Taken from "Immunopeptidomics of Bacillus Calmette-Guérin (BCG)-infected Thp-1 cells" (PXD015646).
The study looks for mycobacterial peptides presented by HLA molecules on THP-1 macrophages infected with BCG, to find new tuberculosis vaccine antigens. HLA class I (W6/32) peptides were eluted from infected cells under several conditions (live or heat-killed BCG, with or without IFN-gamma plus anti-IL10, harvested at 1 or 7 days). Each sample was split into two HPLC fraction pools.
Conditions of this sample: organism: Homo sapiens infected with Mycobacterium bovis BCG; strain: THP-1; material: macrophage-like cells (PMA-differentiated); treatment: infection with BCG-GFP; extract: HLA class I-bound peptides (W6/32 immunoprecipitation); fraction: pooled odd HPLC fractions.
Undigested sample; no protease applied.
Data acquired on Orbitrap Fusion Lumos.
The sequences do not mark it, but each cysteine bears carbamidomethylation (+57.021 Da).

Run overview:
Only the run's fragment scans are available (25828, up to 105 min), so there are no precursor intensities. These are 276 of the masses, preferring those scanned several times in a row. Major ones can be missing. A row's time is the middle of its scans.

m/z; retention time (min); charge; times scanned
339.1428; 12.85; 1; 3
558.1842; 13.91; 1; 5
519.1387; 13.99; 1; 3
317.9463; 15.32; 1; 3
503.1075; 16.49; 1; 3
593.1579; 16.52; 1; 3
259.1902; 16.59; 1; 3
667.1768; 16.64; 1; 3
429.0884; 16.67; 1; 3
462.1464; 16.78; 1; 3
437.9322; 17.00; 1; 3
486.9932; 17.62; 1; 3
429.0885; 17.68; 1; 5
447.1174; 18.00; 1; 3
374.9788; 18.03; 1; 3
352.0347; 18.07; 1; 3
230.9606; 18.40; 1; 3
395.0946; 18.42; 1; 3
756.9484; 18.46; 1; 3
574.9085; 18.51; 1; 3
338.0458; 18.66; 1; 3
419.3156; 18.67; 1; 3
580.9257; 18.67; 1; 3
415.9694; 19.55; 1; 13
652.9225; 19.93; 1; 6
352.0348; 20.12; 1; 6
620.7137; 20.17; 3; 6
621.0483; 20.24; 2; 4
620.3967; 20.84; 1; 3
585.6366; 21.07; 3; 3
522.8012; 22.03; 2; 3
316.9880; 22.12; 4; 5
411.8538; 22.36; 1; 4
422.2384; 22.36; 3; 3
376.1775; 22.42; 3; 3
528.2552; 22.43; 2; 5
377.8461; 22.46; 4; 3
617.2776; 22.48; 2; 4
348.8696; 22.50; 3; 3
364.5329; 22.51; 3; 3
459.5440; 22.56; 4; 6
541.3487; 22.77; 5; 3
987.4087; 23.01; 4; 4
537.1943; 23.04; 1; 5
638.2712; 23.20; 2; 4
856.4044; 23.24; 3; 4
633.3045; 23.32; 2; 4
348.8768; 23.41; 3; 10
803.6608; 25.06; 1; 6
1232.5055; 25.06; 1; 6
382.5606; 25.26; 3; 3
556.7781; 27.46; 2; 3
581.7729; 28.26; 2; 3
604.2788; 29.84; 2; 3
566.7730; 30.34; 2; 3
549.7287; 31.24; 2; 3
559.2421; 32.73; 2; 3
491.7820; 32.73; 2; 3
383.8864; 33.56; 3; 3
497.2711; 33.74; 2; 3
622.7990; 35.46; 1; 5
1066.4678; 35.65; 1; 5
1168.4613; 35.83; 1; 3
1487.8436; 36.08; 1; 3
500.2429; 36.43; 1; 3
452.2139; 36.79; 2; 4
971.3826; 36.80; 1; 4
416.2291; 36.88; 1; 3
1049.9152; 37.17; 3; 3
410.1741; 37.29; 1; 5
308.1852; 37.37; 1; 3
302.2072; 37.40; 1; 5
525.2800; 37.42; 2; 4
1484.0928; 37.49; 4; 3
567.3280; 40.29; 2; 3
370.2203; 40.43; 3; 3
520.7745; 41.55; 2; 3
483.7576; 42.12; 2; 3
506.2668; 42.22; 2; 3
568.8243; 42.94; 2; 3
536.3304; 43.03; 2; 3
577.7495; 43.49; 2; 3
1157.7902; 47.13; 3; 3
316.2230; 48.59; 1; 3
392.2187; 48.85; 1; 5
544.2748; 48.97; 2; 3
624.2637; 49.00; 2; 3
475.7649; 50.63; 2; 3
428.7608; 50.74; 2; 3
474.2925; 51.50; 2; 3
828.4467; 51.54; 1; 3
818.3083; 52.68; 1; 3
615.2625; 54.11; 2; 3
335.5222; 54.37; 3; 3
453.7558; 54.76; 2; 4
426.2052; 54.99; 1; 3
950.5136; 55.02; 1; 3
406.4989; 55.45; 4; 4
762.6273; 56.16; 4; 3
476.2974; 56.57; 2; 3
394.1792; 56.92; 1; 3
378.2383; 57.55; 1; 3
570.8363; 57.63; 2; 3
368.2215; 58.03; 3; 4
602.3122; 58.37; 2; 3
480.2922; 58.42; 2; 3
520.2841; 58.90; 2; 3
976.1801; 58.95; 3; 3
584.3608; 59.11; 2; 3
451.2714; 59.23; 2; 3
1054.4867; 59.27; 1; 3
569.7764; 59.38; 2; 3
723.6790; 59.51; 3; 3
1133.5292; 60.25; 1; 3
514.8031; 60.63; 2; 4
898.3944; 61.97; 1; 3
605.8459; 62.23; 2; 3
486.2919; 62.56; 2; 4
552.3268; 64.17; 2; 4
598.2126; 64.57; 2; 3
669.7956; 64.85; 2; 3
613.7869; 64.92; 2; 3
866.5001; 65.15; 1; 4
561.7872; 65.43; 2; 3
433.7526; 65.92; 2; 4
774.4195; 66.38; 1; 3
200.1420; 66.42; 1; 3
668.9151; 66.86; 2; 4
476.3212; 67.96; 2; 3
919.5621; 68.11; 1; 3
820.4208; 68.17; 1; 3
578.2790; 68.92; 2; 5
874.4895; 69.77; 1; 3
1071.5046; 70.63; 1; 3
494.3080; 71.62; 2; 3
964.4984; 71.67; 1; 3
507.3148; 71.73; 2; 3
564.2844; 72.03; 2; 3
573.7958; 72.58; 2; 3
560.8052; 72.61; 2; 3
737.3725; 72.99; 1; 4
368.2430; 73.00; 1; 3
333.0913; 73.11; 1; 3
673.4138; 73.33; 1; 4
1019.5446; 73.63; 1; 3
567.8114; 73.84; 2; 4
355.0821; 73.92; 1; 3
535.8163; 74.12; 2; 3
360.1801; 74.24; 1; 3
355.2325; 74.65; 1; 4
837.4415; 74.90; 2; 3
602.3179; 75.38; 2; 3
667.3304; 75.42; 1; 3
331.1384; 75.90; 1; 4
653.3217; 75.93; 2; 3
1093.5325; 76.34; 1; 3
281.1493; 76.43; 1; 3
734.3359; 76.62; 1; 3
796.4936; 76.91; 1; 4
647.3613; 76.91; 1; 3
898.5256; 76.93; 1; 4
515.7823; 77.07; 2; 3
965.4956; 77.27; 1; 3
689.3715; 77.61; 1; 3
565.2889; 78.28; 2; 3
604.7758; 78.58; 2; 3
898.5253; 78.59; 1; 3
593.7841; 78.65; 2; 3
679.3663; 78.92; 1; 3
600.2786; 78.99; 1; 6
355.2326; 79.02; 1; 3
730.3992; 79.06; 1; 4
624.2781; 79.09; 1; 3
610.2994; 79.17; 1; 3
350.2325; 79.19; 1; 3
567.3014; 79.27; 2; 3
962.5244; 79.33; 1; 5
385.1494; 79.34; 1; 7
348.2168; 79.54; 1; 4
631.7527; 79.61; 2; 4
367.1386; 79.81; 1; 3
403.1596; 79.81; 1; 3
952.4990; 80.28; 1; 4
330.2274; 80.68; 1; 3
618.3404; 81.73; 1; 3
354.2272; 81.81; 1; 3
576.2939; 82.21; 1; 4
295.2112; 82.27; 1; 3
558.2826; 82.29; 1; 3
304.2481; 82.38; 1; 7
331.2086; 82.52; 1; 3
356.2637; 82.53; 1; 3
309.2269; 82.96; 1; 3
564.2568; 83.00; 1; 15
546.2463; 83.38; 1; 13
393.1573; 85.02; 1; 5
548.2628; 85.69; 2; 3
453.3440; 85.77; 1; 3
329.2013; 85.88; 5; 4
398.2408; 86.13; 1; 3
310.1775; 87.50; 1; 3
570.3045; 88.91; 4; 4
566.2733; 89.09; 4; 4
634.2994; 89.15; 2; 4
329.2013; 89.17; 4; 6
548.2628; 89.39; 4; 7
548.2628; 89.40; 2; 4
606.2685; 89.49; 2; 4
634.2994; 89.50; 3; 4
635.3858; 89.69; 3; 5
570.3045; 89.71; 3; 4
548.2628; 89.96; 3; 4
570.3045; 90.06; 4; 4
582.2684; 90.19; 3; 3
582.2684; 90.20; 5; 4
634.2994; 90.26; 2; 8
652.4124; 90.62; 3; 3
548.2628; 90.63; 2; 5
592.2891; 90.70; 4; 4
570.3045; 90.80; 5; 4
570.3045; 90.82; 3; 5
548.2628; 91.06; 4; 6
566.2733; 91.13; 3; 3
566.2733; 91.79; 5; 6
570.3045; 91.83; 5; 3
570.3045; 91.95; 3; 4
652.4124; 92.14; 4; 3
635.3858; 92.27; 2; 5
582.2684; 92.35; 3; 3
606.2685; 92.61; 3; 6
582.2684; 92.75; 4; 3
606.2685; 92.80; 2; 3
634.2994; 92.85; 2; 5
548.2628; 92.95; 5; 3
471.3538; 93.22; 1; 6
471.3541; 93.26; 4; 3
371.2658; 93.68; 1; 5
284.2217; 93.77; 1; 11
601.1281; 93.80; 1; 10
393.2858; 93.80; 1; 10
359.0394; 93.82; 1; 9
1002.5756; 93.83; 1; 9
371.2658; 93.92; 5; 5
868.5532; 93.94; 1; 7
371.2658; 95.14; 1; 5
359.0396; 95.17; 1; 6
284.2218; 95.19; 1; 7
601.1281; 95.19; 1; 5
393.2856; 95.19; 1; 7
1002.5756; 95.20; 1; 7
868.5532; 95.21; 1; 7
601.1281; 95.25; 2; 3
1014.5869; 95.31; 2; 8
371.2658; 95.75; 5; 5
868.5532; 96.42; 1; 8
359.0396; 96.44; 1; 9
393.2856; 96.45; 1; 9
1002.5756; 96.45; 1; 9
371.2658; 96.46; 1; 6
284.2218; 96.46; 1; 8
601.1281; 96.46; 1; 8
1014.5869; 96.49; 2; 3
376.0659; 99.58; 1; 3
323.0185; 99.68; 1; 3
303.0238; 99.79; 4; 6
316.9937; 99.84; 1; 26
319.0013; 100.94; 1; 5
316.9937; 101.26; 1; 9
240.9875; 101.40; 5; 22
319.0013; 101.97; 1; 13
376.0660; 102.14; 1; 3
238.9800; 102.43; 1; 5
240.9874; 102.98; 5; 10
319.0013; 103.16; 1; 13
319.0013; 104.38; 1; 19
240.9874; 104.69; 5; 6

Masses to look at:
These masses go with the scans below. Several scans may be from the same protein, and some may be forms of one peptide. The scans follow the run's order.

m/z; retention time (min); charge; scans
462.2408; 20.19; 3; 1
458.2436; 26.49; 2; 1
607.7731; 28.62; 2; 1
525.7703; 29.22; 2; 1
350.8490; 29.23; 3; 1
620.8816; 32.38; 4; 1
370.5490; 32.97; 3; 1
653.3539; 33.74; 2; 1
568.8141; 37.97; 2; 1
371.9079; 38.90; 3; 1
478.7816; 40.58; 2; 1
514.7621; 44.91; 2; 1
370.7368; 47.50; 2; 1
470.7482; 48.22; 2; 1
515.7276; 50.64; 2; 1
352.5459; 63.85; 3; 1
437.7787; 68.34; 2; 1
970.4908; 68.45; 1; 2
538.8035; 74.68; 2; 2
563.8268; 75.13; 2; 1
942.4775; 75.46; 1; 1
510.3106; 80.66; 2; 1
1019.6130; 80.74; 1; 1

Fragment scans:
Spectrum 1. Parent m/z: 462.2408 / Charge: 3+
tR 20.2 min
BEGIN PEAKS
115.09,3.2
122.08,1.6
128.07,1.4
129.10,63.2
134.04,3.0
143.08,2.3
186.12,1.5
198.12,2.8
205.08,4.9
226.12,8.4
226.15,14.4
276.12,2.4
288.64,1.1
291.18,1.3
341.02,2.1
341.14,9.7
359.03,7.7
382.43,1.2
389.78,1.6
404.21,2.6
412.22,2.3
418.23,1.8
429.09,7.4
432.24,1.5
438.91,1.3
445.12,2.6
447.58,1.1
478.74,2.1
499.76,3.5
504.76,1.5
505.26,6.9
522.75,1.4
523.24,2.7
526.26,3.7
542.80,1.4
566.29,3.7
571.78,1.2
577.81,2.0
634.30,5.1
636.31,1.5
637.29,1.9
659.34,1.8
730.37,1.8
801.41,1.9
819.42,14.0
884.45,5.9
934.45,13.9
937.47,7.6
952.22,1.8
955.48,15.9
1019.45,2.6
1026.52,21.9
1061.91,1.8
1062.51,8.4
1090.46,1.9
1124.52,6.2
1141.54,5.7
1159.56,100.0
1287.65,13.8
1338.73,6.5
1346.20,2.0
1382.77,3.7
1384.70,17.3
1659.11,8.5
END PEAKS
Fragment matches:
AA-28 internal 115.09
y1 134.04
AA internal 143.08
GK internal 186.12
PQ-28 internal 198.12
y2 205.08
PQ internal 226.12
b2 226.15
y3 276.12
PQD internal 341.14
y4 404.21
y5 505.26
y10-18^2 522.75
y10-17^2 523.24
PQDGK internal 526.26
b5 566.29
y6 634.30
y8-18 801.41
y8 819.42
y9 934.45
y10 1062.51
y11-18 1141.54
y11 1159.56
y12 1287.65
precursor 1384.70
Peptide: PKPQDGKETKAAD (confident, 99%)

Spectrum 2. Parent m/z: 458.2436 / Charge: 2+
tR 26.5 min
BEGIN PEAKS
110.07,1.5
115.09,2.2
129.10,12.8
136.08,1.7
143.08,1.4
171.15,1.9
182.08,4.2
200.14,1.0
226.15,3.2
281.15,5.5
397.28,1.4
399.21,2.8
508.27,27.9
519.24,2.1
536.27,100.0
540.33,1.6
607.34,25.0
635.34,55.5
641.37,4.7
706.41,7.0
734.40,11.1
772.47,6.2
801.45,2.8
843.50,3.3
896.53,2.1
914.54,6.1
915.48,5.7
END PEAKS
Fragment matches:
H immonium 110.07
Y immonium 136.08
y1 182.08
y2 281.15
b3 399.21
a4 508.27
b4-17 519.24
b4 536.27
a5 607.34
b5 635.34
a6 706.41
b6 734.40
precursor 915.48
Peptide: NRQHVVY (fairly confident, 85%)

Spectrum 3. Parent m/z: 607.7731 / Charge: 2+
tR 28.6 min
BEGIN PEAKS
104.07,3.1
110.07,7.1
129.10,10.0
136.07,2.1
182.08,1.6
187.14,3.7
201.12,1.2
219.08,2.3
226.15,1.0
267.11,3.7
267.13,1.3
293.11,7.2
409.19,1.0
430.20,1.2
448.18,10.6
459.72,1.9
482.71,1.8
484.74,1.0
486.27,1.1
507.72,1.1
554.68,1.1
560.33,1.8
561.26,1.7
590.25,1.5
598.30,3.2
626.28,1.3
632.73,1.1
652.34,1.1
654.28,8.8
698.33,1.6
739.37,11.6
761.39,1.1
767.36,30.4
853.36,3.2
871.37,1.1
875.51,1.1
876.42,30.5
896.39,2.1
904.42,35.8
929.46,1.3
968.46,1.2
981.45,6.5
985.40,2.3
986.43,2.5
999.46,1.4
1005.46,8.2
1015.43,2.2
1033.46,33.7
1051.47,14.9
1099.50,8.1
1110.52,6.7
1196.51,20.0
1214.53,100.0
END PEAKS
Fragment matches:
H immonium 110.07
Y immonium 136.07
y1 182.08
a2 219.08
y2-18 293.11
y3 448.18
y7^2 484.74
y4 561.26
a5 626.28
b5 654.28
y5 698.33
a6 739.37
b6 767.36
a7 876.42
b7 904.42
y7 968.46
a8 1005.46
b8 1033.46
y8 1099.50
precursor 1214.53
Peptide: DMNRHLHEY (confident, 99%)

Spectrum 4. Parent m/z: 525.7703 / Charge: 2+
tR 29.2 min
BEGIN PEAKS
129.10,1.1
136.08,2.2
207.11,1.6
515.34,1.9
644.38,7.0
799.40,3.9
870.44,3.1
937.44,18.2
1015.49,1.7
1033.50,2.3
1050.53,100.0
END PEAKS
Fragment matches:
Y immonium 136.08
a2 207.11
y4 515.34
y5 644.38
y7-17 799.40
y8-17 870.44
precursor 1050.53
Peptide: YAGDERRAL (fairly confident, 90%)

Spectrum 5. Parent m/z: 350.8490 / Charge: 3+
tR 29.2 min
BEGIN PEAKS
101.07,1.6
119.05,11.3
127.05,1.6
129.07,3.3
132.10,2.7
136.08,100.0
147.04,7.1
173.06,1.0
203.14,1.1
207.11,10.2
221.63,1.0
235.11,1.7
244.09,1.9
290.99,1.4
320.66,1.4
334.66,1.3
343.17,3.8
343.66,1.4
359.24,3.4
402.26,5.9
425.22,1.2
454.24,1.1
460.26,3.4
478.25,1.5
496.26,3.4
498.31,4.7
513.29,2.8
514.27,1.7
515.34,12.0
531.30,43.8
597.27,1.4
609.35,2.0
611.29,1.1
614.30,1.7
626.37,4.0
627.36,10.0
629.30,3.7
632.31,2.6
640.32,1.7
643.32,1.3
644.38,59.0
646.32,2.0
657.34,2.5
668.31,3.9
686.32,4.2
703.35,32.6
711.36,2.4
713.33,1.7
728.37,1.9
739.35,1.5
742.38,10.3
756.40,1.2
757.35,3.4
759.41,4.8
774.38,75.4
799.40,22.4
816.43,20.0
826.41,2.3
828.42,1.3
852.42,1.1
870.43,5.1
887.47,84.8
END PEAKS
Fragment matches:
AG-28 internal 101.07
AG internal 129.07
y1 132.10
Y immonium 136.08
GD internal 173.06
y2 203.14
a2 207.11
b2 235.11
AGD internal 244.09
y3 359.24
y4-17 498.31
ERRA internal 513.29
y4 515.34
y5-18 626.37
y5-17 627.36
y5 644.38
y6-17 742.38
y6 759.41
y7-17 799.40
y7 816.43
y8-17 870.43
y8 887.47
Peptide: YAGDERRAL (confident, 99%)

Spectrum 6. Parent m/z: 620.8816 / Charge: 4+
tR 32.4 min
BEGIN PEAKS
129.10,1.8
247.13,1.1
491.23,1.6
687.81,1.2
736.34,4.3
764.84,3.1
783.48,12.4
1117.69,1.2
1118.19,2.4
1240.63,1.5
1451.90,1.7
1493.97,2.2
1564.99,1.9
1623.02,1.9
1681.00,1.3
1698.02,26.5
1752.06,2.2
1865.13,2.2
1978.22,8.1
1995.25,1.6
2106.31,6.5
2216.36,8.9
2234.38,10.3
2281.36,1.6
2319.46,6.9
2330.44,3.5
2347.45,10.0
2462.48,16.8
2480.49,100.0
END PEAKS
Fragment matches:
y2 247.13
b7 783.48
b19^2 1117.69
b19^2 iso1 1118.19
b13 1493.97
b14 1623.02
y14-17 1681.00
y14 1698.02
b15 1752.06
b16 1865.13
b17 1978.22
b18 2106.31
b19-18 2216.36
b19 2234.38
y19 2281.36
a20 2319.46
b20-17 2330.44
b20 2347.45
precursor 2480.49
Peptide: AKIKARDLRGKKKEELLKQLD (confident, 99%)

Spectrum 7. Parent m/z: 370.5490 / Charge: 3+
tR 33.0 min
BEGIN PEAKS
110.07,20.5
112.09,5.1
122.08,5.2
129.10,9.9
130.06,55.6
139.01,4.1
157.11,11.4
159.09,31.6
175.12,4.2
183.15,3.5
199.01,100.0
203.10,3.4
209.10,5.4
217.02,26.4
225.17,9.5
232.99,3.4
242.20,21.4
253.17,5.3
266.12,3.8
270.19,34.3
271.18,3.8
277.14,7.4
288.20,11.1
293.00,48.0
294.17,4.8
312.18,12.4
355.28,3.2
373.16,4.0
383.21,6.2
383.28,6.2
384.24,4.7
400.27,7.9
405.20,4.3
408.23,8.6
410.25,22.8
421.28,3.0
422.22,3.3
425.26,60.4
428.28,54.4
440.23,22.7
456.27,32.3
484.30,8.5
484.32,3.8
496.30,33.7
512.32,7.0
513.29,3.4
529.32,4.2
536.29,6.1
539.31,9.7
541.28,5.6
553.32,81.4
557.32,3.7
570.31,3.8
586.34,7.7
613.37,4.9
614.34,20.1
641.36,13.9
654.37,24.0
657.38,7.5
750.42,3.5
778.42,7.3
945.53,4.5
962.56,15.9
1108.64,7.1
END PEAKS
Fragment matches:
H immonium 110.07
R-17 immonium 112.09
W immonium 159.09
AH internal 209.10
a2 242.20
b2-17 253.17
GAH internal 266.12
b2 270.19
y2-17 271.18
y2 288.20
HR internal 294.17
y3-17 408.23
GAHR internal 422.22
y3 425.26
a3 428.28
b3 456.27
y4 496.30
a4 529.32
y5-17 536.29
b4-18 539.31
y5 553.32
b4 557.32
a5 586.34
b5 614.34
y6 654.37
Peptide: RLWTGAHRL (confident, 99%)

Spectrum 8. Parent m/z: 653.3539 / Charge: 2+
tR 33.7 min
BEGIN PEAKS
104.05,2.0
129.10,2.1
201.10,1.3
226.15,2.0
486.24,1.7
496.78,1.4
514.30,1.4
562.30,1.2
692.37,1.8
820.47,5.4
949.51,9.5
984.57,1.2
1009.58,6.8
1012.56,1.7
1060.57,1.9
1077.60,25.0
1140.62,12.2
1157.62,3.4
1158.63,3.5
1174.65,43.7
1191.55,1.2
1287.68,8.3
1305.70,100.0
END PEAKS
Fragment matches:
M immonium 104.05
a2 201.10
PK internal 226.15
b4 486.24
b9-17^2 562.30
y5 692.37
y6 820.47
y7 949.51
b8 1012.56
y8-17 1060.57
y8 1077.60
b9 1140.62
y9-17 1157.62
y9-17 iso1 1158.63
y9 1174.65
precursor 1305.70
Peptide: MPKEKRELQF (confident, 99%)

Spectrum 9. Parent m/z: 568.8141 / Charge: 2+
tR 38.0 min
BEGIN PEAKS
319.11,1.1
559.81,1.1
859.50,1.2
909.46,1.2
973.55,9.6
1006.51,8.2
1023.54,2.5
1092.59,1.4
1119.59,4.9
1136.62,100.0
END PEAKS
Fragment matches:
precursor-18^2 559.81
y7-17 909.46
y8-17 1006.51
y8 1023.54
precursor 1136.62
Peptide: IPFRRPSTY (tentative, 60%)

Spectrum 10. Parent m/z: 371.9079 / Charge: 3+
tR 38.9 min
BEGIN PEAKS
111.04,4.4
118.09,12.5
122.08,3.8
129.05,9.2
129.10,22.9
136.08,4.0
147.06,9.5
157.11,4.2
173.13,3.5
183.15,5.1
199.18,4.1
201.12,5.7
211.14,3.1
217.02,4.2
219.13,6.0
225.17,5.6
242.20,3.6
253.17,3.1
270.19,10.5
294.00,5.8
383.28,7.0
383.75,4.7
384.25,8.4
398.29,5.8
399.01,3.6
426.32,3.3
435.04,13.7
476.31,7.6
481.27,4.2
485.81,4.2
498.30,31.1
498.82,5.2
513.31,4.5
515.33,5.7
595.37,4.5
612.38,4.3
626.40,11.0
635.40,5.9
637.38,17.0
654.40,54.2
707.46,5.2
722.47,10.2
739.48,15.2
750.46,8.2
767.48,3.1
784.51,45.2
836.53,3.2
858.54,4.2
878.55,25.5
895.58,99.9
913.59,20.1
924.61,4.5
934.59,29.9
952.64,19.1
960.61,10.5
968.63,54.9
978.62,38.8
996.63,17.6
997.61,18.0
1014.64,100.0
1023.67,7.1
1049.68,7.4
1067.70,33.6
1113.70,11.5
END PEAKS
Fragment matches:
y1 118.09
y2-18 201.12
y2 219.13
a2 242.20
b2-17 253.17
b2 270.19
b3 383.28
b6^2 384.25
RIK internal 398.29
b4 498.30
b8^2 498.82
DRIK internal 513.31
b5-17 637.38
b5 654.40
b6-17 750.46
b6 767.48
b7-17 878.55
b7 895.58
a8 968.63
b8-18 978.62
b8 996.63
precursor 1113.70
Peptide: RLIDRIKTV (confident, 99%)

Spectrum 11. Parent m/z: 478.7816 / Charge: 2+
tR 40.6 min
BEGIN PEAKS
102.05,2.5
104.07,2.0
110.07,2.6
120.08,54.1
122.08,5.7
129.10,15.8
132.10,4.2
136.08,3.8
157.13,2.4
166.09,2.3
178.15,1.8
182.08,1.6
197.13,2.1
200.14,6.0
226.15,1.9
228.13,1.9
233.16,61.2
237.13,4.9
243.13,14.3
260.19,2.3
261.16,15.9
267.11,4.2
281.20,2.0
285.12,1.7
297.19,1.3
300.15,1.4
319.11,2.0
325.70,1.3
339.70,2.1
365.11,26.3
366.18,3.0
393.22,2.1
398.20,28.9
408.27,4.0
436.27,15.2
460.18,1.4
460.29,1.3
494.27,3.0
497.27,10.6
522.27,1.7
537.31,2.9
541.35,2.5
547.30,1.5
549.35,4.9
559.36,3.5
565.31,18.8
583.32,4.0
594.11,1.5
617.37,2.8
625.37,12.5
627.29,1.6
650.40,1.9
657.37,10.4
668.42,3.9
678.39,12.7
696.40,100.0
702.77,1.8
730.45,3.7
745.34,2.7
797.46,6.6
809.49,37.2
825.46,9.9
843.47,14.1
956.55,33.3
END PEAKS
Fragment matches:
E immonium 102.05
H immonium 110.07
F immonium 120.08
y1 132.10
AK internal 200.14
a2 233.16
VH internal 237.13
y2-18 243.13
b2 261.16
HE internal 267.11
y6-18^2 339.70
VHE internal 366.18
y3 398.20
AKVH internal 436.27
b4 460.29
KVHE internal 494.27
y4 497.27
b5-18 541.35
b5 559.36
y5 625.37
y6-18 678.39
y6 696.40
a7 797.46
y7 809.49
b7 825.46
precursor 956.55
Peptide: FLAKVHEL (confident, 98%)

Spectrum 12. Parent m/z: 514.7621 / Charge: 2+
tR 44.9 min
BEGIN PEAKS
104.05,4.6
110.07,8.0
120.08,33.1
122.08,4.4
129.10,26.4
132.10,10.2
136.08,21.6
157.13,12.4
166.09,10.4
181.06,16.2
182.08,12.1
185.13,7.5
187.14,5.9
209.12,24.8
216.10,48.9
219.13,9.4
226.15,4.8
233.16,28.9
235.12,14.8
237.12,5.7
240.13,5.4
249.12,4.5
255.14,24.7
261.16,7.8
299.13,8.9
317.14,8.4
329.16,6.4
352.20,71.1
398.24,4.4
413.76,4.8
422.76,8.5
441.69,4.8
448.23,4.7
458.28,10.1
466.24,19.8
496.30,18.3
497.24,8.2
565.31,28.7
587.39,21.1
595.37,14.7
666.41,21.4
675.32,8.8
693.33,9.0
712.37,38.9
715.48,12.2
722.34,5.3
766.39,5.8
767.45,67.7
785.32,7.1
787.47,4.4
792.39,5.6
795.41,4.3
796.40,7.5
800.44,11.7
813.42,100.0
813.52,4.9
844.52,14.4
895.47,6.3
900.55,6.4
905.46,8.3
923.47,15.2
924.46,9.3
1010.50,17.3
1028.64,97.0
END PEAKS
Fragment matches:
H immonium 110.07
F immonium 120.08
b2 216.10
y2 255.14
b3-18 299.13
b3 317.14
y3 352.20
y4-18 448.23
y4 466.24
y5 565.31
y6 712.37
y7-18 795.41
y7-17 796.40
y7 813.42
y8-18 923.47
y8-17 924.46
Peptide: SQTFVNPHV (confident, 99%)
Probable second peptide in the scan: FLTAVAHRL, 2+, precursor 514.31. Ions: y1 132.10, b2 261.16, y4 496.30, y5 595.37, y6 666.41, y7 767.45

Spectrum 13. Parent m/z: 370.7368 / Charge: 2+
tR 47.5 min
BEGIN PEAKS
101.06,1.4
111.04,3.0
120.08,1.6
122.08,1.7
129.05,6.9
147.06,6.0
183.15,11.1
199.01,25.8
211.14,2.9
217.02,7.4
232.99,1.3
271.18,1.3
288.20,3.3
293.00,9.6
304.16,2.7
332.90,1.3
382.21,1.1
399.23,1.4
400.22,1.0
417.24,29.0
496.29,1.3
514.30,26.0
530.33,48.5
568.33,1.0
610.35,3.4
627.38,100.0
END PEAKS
Fragment matches: nothing assigned
Peptide: unidentified

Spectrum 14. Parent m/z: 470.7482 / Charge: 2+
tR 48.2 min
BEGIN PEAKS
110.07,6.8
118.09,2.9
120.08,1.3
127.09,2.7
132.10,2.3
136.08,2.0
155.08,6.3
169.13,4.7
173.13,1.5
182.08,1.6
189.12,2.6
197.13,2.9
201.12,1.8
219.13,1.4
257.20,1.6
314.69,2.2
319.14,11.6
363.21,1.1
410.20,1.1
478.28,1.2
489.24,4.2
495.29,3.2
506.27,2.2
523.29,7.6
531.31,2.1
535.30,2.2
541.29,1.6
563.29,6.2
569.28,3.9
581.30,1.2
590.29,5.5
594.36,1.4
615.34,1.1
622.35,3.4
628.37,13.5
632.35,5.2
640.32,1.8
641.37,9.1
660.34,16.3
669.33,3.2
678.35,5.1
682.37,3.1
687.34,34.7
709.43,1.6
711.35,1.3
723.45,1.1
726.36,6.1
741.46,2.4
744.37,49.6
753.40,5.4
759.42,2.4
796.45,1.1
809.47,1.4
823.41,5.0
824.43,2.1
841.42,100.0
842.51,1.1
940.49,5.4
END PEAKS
Fragment matches:
H immonium 110.07
PG-28 internal 127.09
Y immonium 136.08
PG internal 155.08
a2 169.13
y1 182.08
b2 197.13
y2 319.14
PGPTG internal 410.20
y4 489.24
PTGLH internal 506.27
PGPTGL internal 523.29
y5 590.29
a7 594.36
b7 622.35
y6-18 669.33
y6 687.34
y7-18 726.36
y7 744.37
b8 759.42
y8-18 823.41
y8 841.42
precursor 940.49
Peptide: VPGPTGLHY (confident, 99%)

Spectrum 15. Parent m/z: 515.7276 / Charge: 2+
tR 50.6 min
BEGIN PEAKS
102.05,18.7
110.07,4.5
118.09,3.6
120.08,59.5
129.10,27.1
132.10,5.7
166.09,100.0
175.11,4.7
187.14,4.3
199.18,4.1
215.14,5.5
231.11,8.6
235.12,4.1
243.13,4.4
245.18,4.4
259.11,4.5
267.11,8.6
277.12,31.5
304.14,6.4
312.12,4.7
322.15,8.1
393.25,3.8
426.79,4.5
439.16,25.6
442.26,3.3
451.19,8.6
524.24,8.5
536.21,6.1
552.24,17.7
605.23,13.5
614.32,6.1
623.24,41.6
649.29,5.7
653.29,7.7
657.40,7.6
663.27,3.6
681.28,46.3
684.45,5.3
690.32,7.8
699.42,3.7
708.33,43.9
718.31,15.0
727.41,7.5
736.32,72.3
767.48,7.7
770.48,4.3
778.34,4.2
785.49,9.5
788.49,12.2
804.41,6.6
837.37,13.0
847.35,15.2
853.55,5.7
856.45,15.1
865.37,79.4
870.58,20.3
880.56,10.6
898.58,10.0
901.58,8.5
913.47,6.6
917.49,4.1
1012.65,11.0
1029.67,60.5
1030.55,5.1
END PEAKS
Fragment matches:
E immonium 102.05
H immonium 110.07
F immonium 120.08
y1 166.09
LE-28 internal 215.14
PH internal 235.12
LE internal 243.13
HE internal 267.11
y2-18 277.12
b3-18 304.14
b6^2 312.12
b3 322.15
HEGD internal 439.16
b4 451.19
PHEGD internal 536.21
b6-18 605.23
b6 623.24
PHEGDL internal 649.29
a7 708.33
b7-18 718.31
b7 736.32
a8 837.37
b8-18 847.35
b8 865.37
Peptide: SPHEGDLEF (confident, 99%)

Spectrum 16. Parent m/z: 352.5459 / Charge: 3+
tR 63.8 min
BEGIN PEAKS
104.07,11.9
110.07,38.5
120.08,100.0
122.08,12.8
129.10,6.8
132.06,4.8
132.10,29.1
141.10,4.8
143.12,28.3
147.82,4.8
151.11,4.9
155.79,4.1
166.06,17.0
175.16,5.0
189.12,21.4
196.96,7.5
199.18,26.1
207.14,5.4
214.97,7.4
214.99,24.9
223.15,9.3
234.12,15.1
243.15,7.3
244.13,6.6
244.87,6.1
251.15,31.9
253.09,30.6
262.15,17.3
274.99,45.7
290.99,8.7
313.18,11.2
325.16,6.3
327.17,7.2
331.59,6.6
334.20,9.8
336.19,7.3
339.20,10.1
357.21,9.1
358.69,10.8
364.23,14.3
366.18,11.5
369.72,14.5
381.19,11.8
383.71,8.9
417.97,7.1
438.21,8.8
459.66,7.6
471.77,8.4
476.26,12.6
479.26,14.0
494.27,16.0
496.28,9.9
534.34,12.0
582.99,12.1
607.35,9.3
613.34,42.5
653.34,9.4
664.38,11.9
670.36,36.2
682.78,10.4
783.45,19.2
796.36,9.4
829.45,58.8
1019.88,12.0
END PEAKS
Fragment matches:
H immonium 110.07
F immonium 120.08
y1 132.10
y2 189.12
a2 199.18
y3 336.19
DKL internal 357.21
b3 364.23
LHD internal 366.18
HDK internal 381.19
y8^2 471.77
b4 479.26
LHDK internal 494.27
b5 607.35
y7 829.45
Peptide: LLHDKLFGL (confident, 99%)

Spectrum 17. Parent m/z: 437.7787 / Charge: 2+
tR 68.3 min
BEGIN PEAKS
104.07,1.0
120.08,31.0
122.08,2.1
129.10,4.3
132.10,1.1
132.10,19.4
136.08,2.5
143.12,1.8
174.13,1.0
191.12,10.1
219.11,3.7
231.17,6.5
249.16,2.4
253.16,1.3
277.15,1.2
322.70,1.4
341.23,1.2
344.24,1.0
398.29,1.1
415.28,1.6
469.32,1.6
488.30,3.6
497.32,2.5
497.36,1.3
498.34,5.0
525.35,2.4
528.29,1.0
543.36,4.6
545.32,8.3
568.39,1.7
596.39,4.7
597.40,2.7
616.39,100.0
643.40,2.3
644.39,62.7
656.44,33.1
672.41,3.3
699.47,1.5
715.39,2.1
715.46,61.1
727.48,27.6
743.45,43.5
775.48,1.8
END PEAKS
Fragment matches:
F immonium 120.08
y1 132.10
a2 191.12
b2 219.11
y2 231.17
b6^2 322.70
AIR internal 341.23
b4 488.30
b5-17 528.29
y5 543.36
b5 545.32
a6 616.39
b6 644.39
y6 656.44
a7 715.46
y7 727.48
b7 743.45
Peptide: FAIRGVVL (confident, 98%)

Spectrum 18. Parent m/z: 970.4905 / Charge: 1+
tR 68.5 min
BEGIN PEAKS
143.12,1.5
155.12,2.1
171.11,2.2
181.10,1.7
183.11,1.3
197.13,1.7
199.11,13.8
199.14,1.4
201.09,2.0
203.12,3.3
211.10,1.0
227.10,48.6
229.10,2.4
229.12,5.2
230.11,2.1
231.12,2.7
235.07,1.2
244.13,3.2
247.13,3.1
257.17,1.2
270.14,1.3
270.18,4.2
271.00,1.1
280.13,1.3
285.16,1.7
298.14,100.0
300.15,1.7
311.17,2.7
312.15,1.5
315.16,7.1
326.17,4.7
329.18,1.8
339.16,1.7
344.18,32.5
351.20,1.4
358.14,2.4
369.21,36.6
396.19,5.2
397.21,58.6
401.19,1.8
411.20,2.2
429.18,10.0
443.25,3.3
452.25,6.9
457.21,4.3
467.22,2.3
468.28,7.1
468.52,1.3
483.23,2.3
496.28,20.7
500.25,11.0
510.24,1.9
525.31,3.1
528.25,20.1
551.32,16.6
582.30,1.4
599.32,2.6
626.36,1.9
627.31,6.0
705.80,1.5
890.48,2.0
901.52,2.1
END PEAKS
Fragment matches:
a2 203.12
y2-18 229.12
b2 231.12
y2 247.13
y3-18 326.17
y3 344.18
y4 443.25
b4 457.21
y5-18 496.28
a5 500.25
b5-18 510.24
b5 528.25
a6 599.32
b6 627.31
Peptide: VMPEAVPEV (tentative, 50%) or VPEMAVPEV (tentative, 40%)

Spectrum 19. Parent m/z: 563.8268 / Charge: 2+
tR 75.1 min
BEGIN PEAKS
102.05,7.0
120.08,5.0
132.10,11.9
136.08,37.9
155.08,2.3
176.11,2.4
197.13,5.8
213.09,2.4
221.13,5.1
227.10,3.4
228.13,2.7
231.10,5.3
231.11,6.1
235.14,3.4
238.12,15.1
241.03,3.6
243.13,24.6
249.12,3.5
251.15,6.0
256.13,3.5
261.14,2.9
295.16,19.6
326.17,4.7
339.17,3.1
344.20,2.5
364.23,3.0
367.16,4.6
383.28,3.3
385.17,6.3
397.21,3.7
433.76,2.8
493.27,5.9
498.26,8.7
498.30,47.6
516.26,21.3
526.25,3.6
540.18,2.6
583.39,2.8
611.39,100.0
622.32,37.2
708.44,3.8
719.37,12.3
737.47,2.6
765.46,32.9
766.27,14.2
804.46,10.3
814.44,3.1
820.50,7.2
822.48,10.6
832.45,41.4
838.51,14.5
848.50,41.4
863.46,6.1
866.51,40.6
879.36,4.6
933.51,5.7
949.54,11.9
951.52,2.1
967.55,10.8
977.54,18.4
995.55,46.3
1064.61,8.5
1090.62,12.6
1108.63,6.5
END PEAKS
Fragment matches:
E immonium 102.05
y1 132.10
PG internal 155.08
TE-18 internal 213.09
TE internal 231.10
PGT-18 internal 238.12
y2-18 243.13
PGT internal 256.13
y2 261.14
DLP internal 326.17
b3 383.28
PGTE internal 385.17
b8^2 433.76
y5-18 498.26
b4 498.30
y5 516.26
a5 583.39
b5 611.39
b6 708.44
a7 737.47
b7 765.46
a8 838.51
b8-18 848.50
b8 866.51
a9 967.55
b9-18 977.54
b9 995.55
Peptide: RLIDLPGTEL (confident, 99%)
Probable second peptide in the scan: HLLEEPIYL, 2+, precursor 563.81. Ions: b2 251.15, y2 295.16, b3 364.23, b4 493.27, b5 622.32, b6 719.37, b7 832.45

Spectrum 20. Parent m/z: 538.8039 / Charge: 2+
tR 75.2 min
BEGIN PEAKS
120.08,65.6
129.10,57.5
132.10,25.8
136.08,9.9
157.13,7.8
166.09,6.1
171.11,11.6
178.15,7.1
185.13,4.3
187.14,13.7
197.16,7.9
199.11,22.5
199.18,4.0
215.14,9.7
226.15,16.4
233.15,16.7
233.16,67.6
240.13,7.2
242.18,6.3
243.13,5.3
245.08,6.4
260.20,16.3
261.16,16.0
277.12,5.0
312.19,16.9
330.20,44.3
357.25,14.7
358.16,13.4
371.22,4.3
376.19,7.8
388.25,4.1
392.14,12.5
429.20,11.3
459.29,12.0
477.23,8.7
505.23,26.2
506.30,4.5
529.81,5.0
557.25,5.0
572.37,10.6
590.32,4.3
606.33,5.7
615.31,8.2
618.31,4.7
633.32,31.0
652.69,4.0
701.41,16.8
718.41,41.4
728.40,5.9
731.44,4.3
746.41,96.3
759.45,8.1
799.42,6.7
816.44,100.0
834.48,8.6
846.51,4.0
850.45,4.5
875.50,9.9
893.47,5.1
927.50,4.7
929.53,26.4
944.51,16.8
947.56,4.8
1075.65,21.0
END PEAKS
Fragment matches:
F immonium 120.08
y1 132.10
a2 233.16
y2-18 242.18
y2 260.20
b2 261.16
LDE internal 358.16
y3-17 371.22
b3 376.19
y3 388.25
DELA internal 429.20
y4 459.29
a4 477.23
b4 505.23
y5 572.37
a5 590.32
b5 618.31
y6 701.41
y7-17 799.42
y7 816.44
b8-18 927.50
y8 929.53
Peptide: FLDELAQKL (confident, 99%)

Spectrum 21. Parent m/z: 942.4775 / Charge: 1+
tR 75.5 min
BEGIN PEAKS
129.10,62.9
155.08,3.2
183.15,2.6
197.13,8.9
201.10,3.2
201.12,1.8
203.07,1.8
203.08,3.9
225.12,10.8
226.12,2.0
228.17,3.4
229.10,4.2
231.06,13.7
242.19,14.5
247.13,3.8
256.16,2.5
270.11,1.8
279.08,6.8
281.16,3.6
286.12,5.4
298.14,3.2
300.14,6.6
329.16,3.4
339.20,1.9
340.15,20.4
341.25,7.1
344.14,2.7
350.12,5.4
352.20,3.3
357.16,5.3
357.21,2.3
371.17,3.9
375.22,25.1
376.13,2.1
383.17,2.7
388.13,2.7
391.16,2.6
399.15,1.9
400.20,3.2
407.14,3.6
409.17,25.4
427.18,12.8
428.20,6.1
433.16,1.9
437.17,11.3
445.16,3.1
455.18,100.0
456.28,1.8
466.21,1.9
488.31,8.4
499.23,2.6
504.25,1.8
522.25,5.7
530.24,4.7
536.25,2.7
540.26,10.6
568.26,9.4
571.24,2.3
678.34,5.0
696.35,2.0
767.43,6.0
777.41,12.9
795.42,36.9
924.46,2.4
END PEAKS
Fragment matches:
a2 197.13
DD-28 internal 203.07
b2 225.12
KV internal 228.17
DD internal 231.06
LK internal 242.19
y2 247.13
b3 340.15
LKV internal 341.25
LDD internal 344.14
y3-18 357.21
y3 375.22
a4 427.18
b4-18 437.17
b4 455.18
DLKV internal 456.28
y4 488.31
a5 540.26
b5 568.26
b6-18 678.34
b6 696.35
a7 767.43
b7-18 777.41
b7 795.42
precursor-18 924.46
Peptide: [Gln->pyro-Glu]-QLDDLKVE (confident, 99%)

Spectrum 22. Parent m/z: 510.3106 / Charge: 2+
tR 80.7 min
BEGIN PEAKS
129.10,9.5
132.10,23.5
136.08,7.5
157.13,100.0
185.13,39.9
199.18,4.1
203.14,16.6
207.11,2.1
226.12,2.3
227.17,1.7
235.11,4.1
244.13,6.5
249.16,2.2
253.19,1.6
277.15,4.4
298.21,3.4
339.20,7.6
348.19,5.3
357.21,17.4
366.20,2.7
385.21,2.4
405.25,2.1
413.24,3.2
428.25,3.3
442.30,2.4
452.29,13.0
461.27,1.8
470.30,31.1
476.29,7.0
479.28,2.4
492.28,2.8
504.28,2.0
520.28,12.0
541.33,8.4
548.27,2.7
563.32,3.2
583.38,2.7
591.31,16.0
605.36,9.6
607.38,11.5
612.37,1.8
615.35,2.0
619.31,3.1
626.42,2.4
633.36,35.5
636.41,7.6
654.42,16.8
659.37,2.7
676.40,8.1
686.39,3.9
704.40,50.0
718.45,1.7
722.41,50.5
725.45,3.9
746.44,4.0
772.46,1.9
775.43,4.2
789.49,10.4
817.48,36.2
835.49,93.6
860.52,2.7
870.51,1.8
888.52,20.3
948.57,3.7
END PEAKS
Fragment matches:
y1 132.10
Y immonium 136.08
a2 157.13
b2 185.13
LL-28 internal 199.18
y2 203.14
YA-28 internal 207.11
LL internal 227.17
YA internal 235.11
DK internal 244.13
LY-28 internal 249.16
LY internal 277.15
b3 298.21
y3-18 348.19
LDK internal 357.21
y3 366.20
KLY internal 405.25
b4 413.24
y4-18 461.27
LLDK internal 470.30
KLYA internal 476.29
y4 479.28
DKLY internal 520.28
b5 541.33
y5 607.38
a6 626.42
b6-18 636.41
b6 654.42
y6-18 704.40
y6 722.41
a7 789.49
b7 817.48
y7 835.49
a8 860.52
b8-18 870.51
b8 888.52
y8 948.57
Peptide: ALLDKLYAL (confident, 99%)

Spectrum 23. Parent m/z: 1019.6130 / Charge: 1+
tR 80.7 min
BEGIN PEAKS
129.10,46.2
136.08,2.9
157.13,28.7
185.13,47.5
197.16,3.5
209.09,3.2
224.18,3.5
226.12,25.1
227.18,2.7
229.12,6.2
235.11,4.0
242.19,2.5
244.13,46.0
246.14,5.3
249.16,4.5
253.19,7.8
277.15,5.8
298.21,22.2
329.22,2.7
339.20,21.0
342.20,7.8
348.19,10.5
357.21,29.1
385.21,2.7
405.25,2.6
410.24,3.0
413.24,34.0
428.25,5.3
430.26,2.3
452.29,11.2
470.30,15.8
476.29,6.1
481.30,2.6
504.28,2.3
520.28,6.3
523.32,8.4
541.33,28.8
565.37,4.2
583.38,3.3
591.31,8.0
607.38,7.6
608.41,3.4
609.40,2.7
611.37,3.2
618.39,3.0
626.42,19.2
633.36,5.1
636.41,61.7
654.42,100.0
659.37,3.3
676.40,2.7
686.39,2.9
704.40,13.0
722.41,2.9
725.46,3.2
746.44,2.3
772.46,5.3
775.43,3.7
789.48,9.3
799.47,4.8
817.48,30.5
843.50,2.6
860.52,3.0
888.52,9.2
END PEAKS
Same neutral mass as scan 22, in a different charge state and at about the same time. Shared peaks include that scan's b3, b4, b5, b6, b7, b8, y5 and y6.
Fragment matches:
Y immonium 136.08
a2 157.13
b2 185.13
LL internal 227.18
LD internal 229.12
YA internal 235.11
KL internal 242.19
DK internal 244.13
LY-28 internal 249.16
LY internal 277.15
b3 298.21
LLD internal 342.20
y3-18 348.19
LDK internal 357.21
KLY internal 405.25
b4 413.24
LLDK internal 470.30
KLYA internal 476.29
DKLY internal 520.28
b5-18 523.32
b5 541.33
y5 607.38
a6 626.42
b6-18 636.41
b6 654.42
y6-18 704.40
y6 722.41
a7 789.48
b7-18 799.47
b7 817.48
a8 860.52
b8 888.52
Peptide: ALLDKLYAL (confident, 99%)

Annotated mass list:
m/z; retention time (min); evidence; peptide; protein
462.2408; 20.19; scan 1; PKPQDGKETKAAD; YBX1
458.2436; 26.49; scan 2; NRQHVVY; -
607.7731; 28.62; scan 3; DMNRHLHEY; IFFO1 (or a close relative)
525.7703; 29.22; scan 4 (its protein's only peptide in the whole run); YAGDERRAL; SEMA4A (rests on one peptide)
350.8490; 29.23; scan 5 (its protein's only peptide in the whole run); YAGDERRAL; SEMA4A (rests on one peptide)
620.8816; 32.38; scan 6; AKIKARDLRGKKKEELLKQLD; RPL35
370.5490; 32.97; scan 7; RLWTGAHRL; LMF2
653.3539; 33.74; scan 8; MPKEKRELQF; SLCO2B1
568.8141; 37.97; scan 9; IPFRRPSTY (uncertain); GTF2I, if the peptide is right
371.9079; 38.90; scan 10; RLIDRIKTV; NAA35
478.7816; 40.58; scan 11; FLAKVHEL; IFFO1 (or a close relative)
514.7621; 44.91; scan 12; SQTFVNPHV; VRK3
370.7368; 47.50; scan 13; no label; -
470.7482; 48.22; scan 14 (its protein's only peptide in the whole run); VPGPTGLHY; ZMIZ2 (rests on one peptide)
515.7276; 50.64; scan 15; SPHEGDLEF; VRK3
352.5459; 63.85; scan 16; LLHDKLFGL; NAA35
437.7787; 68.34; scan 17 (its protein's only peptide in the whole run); FAIRGVVL; MMACHC (rests on one peptide)
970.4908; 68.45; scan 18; VMPEAVPEV (only a guess); -
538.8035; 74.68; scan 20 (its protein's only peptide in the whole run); FLDELAQKL; THOP1 (rests on one peptide)
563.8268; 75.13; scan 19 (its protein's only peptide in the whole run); RLIDLPGTEL; ARHGAP19 (rests on one peptide)
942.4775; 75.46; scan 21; [Gln->pyro-Glu]-QLDDLKVE; RPL35
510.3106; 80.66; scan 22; ALLDKLYAL; IMP3
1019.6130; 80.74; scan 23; ALLDKLYAL; IMP3

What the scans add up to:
- Scans 3 and 11: 2 peptides of Non-homologous end joining factor IFFO1 (IFFO1, Q0D2I5, Homo sapiens). These scans cover residues 87-94 and 490-498 of its 559 residues. Each could also come from a close relative.
- Scans 6 and 21: 2 peptides of Large ribosomal subunit protein uL29 (RPL35, P42766, Homo sapiens). These scans cover residues 2-27 of its 123 residues.
- Scans 10 and 16: 2 peptides of N-alpha-acetyltransferase 35, NatC auxiliary subunit (NAA35, Q5VZE5, Homo sapiens). These scans cover residues 48-56 and 331-339 of its 725 residues.
- Scans 12 and 15: 2 peptides of Serine/threonine-protein kinase VRK3 (VRK3, Q8IV63, Homo sapiens). These scans cover residues 34-42 and 348-356 of its 474 residues.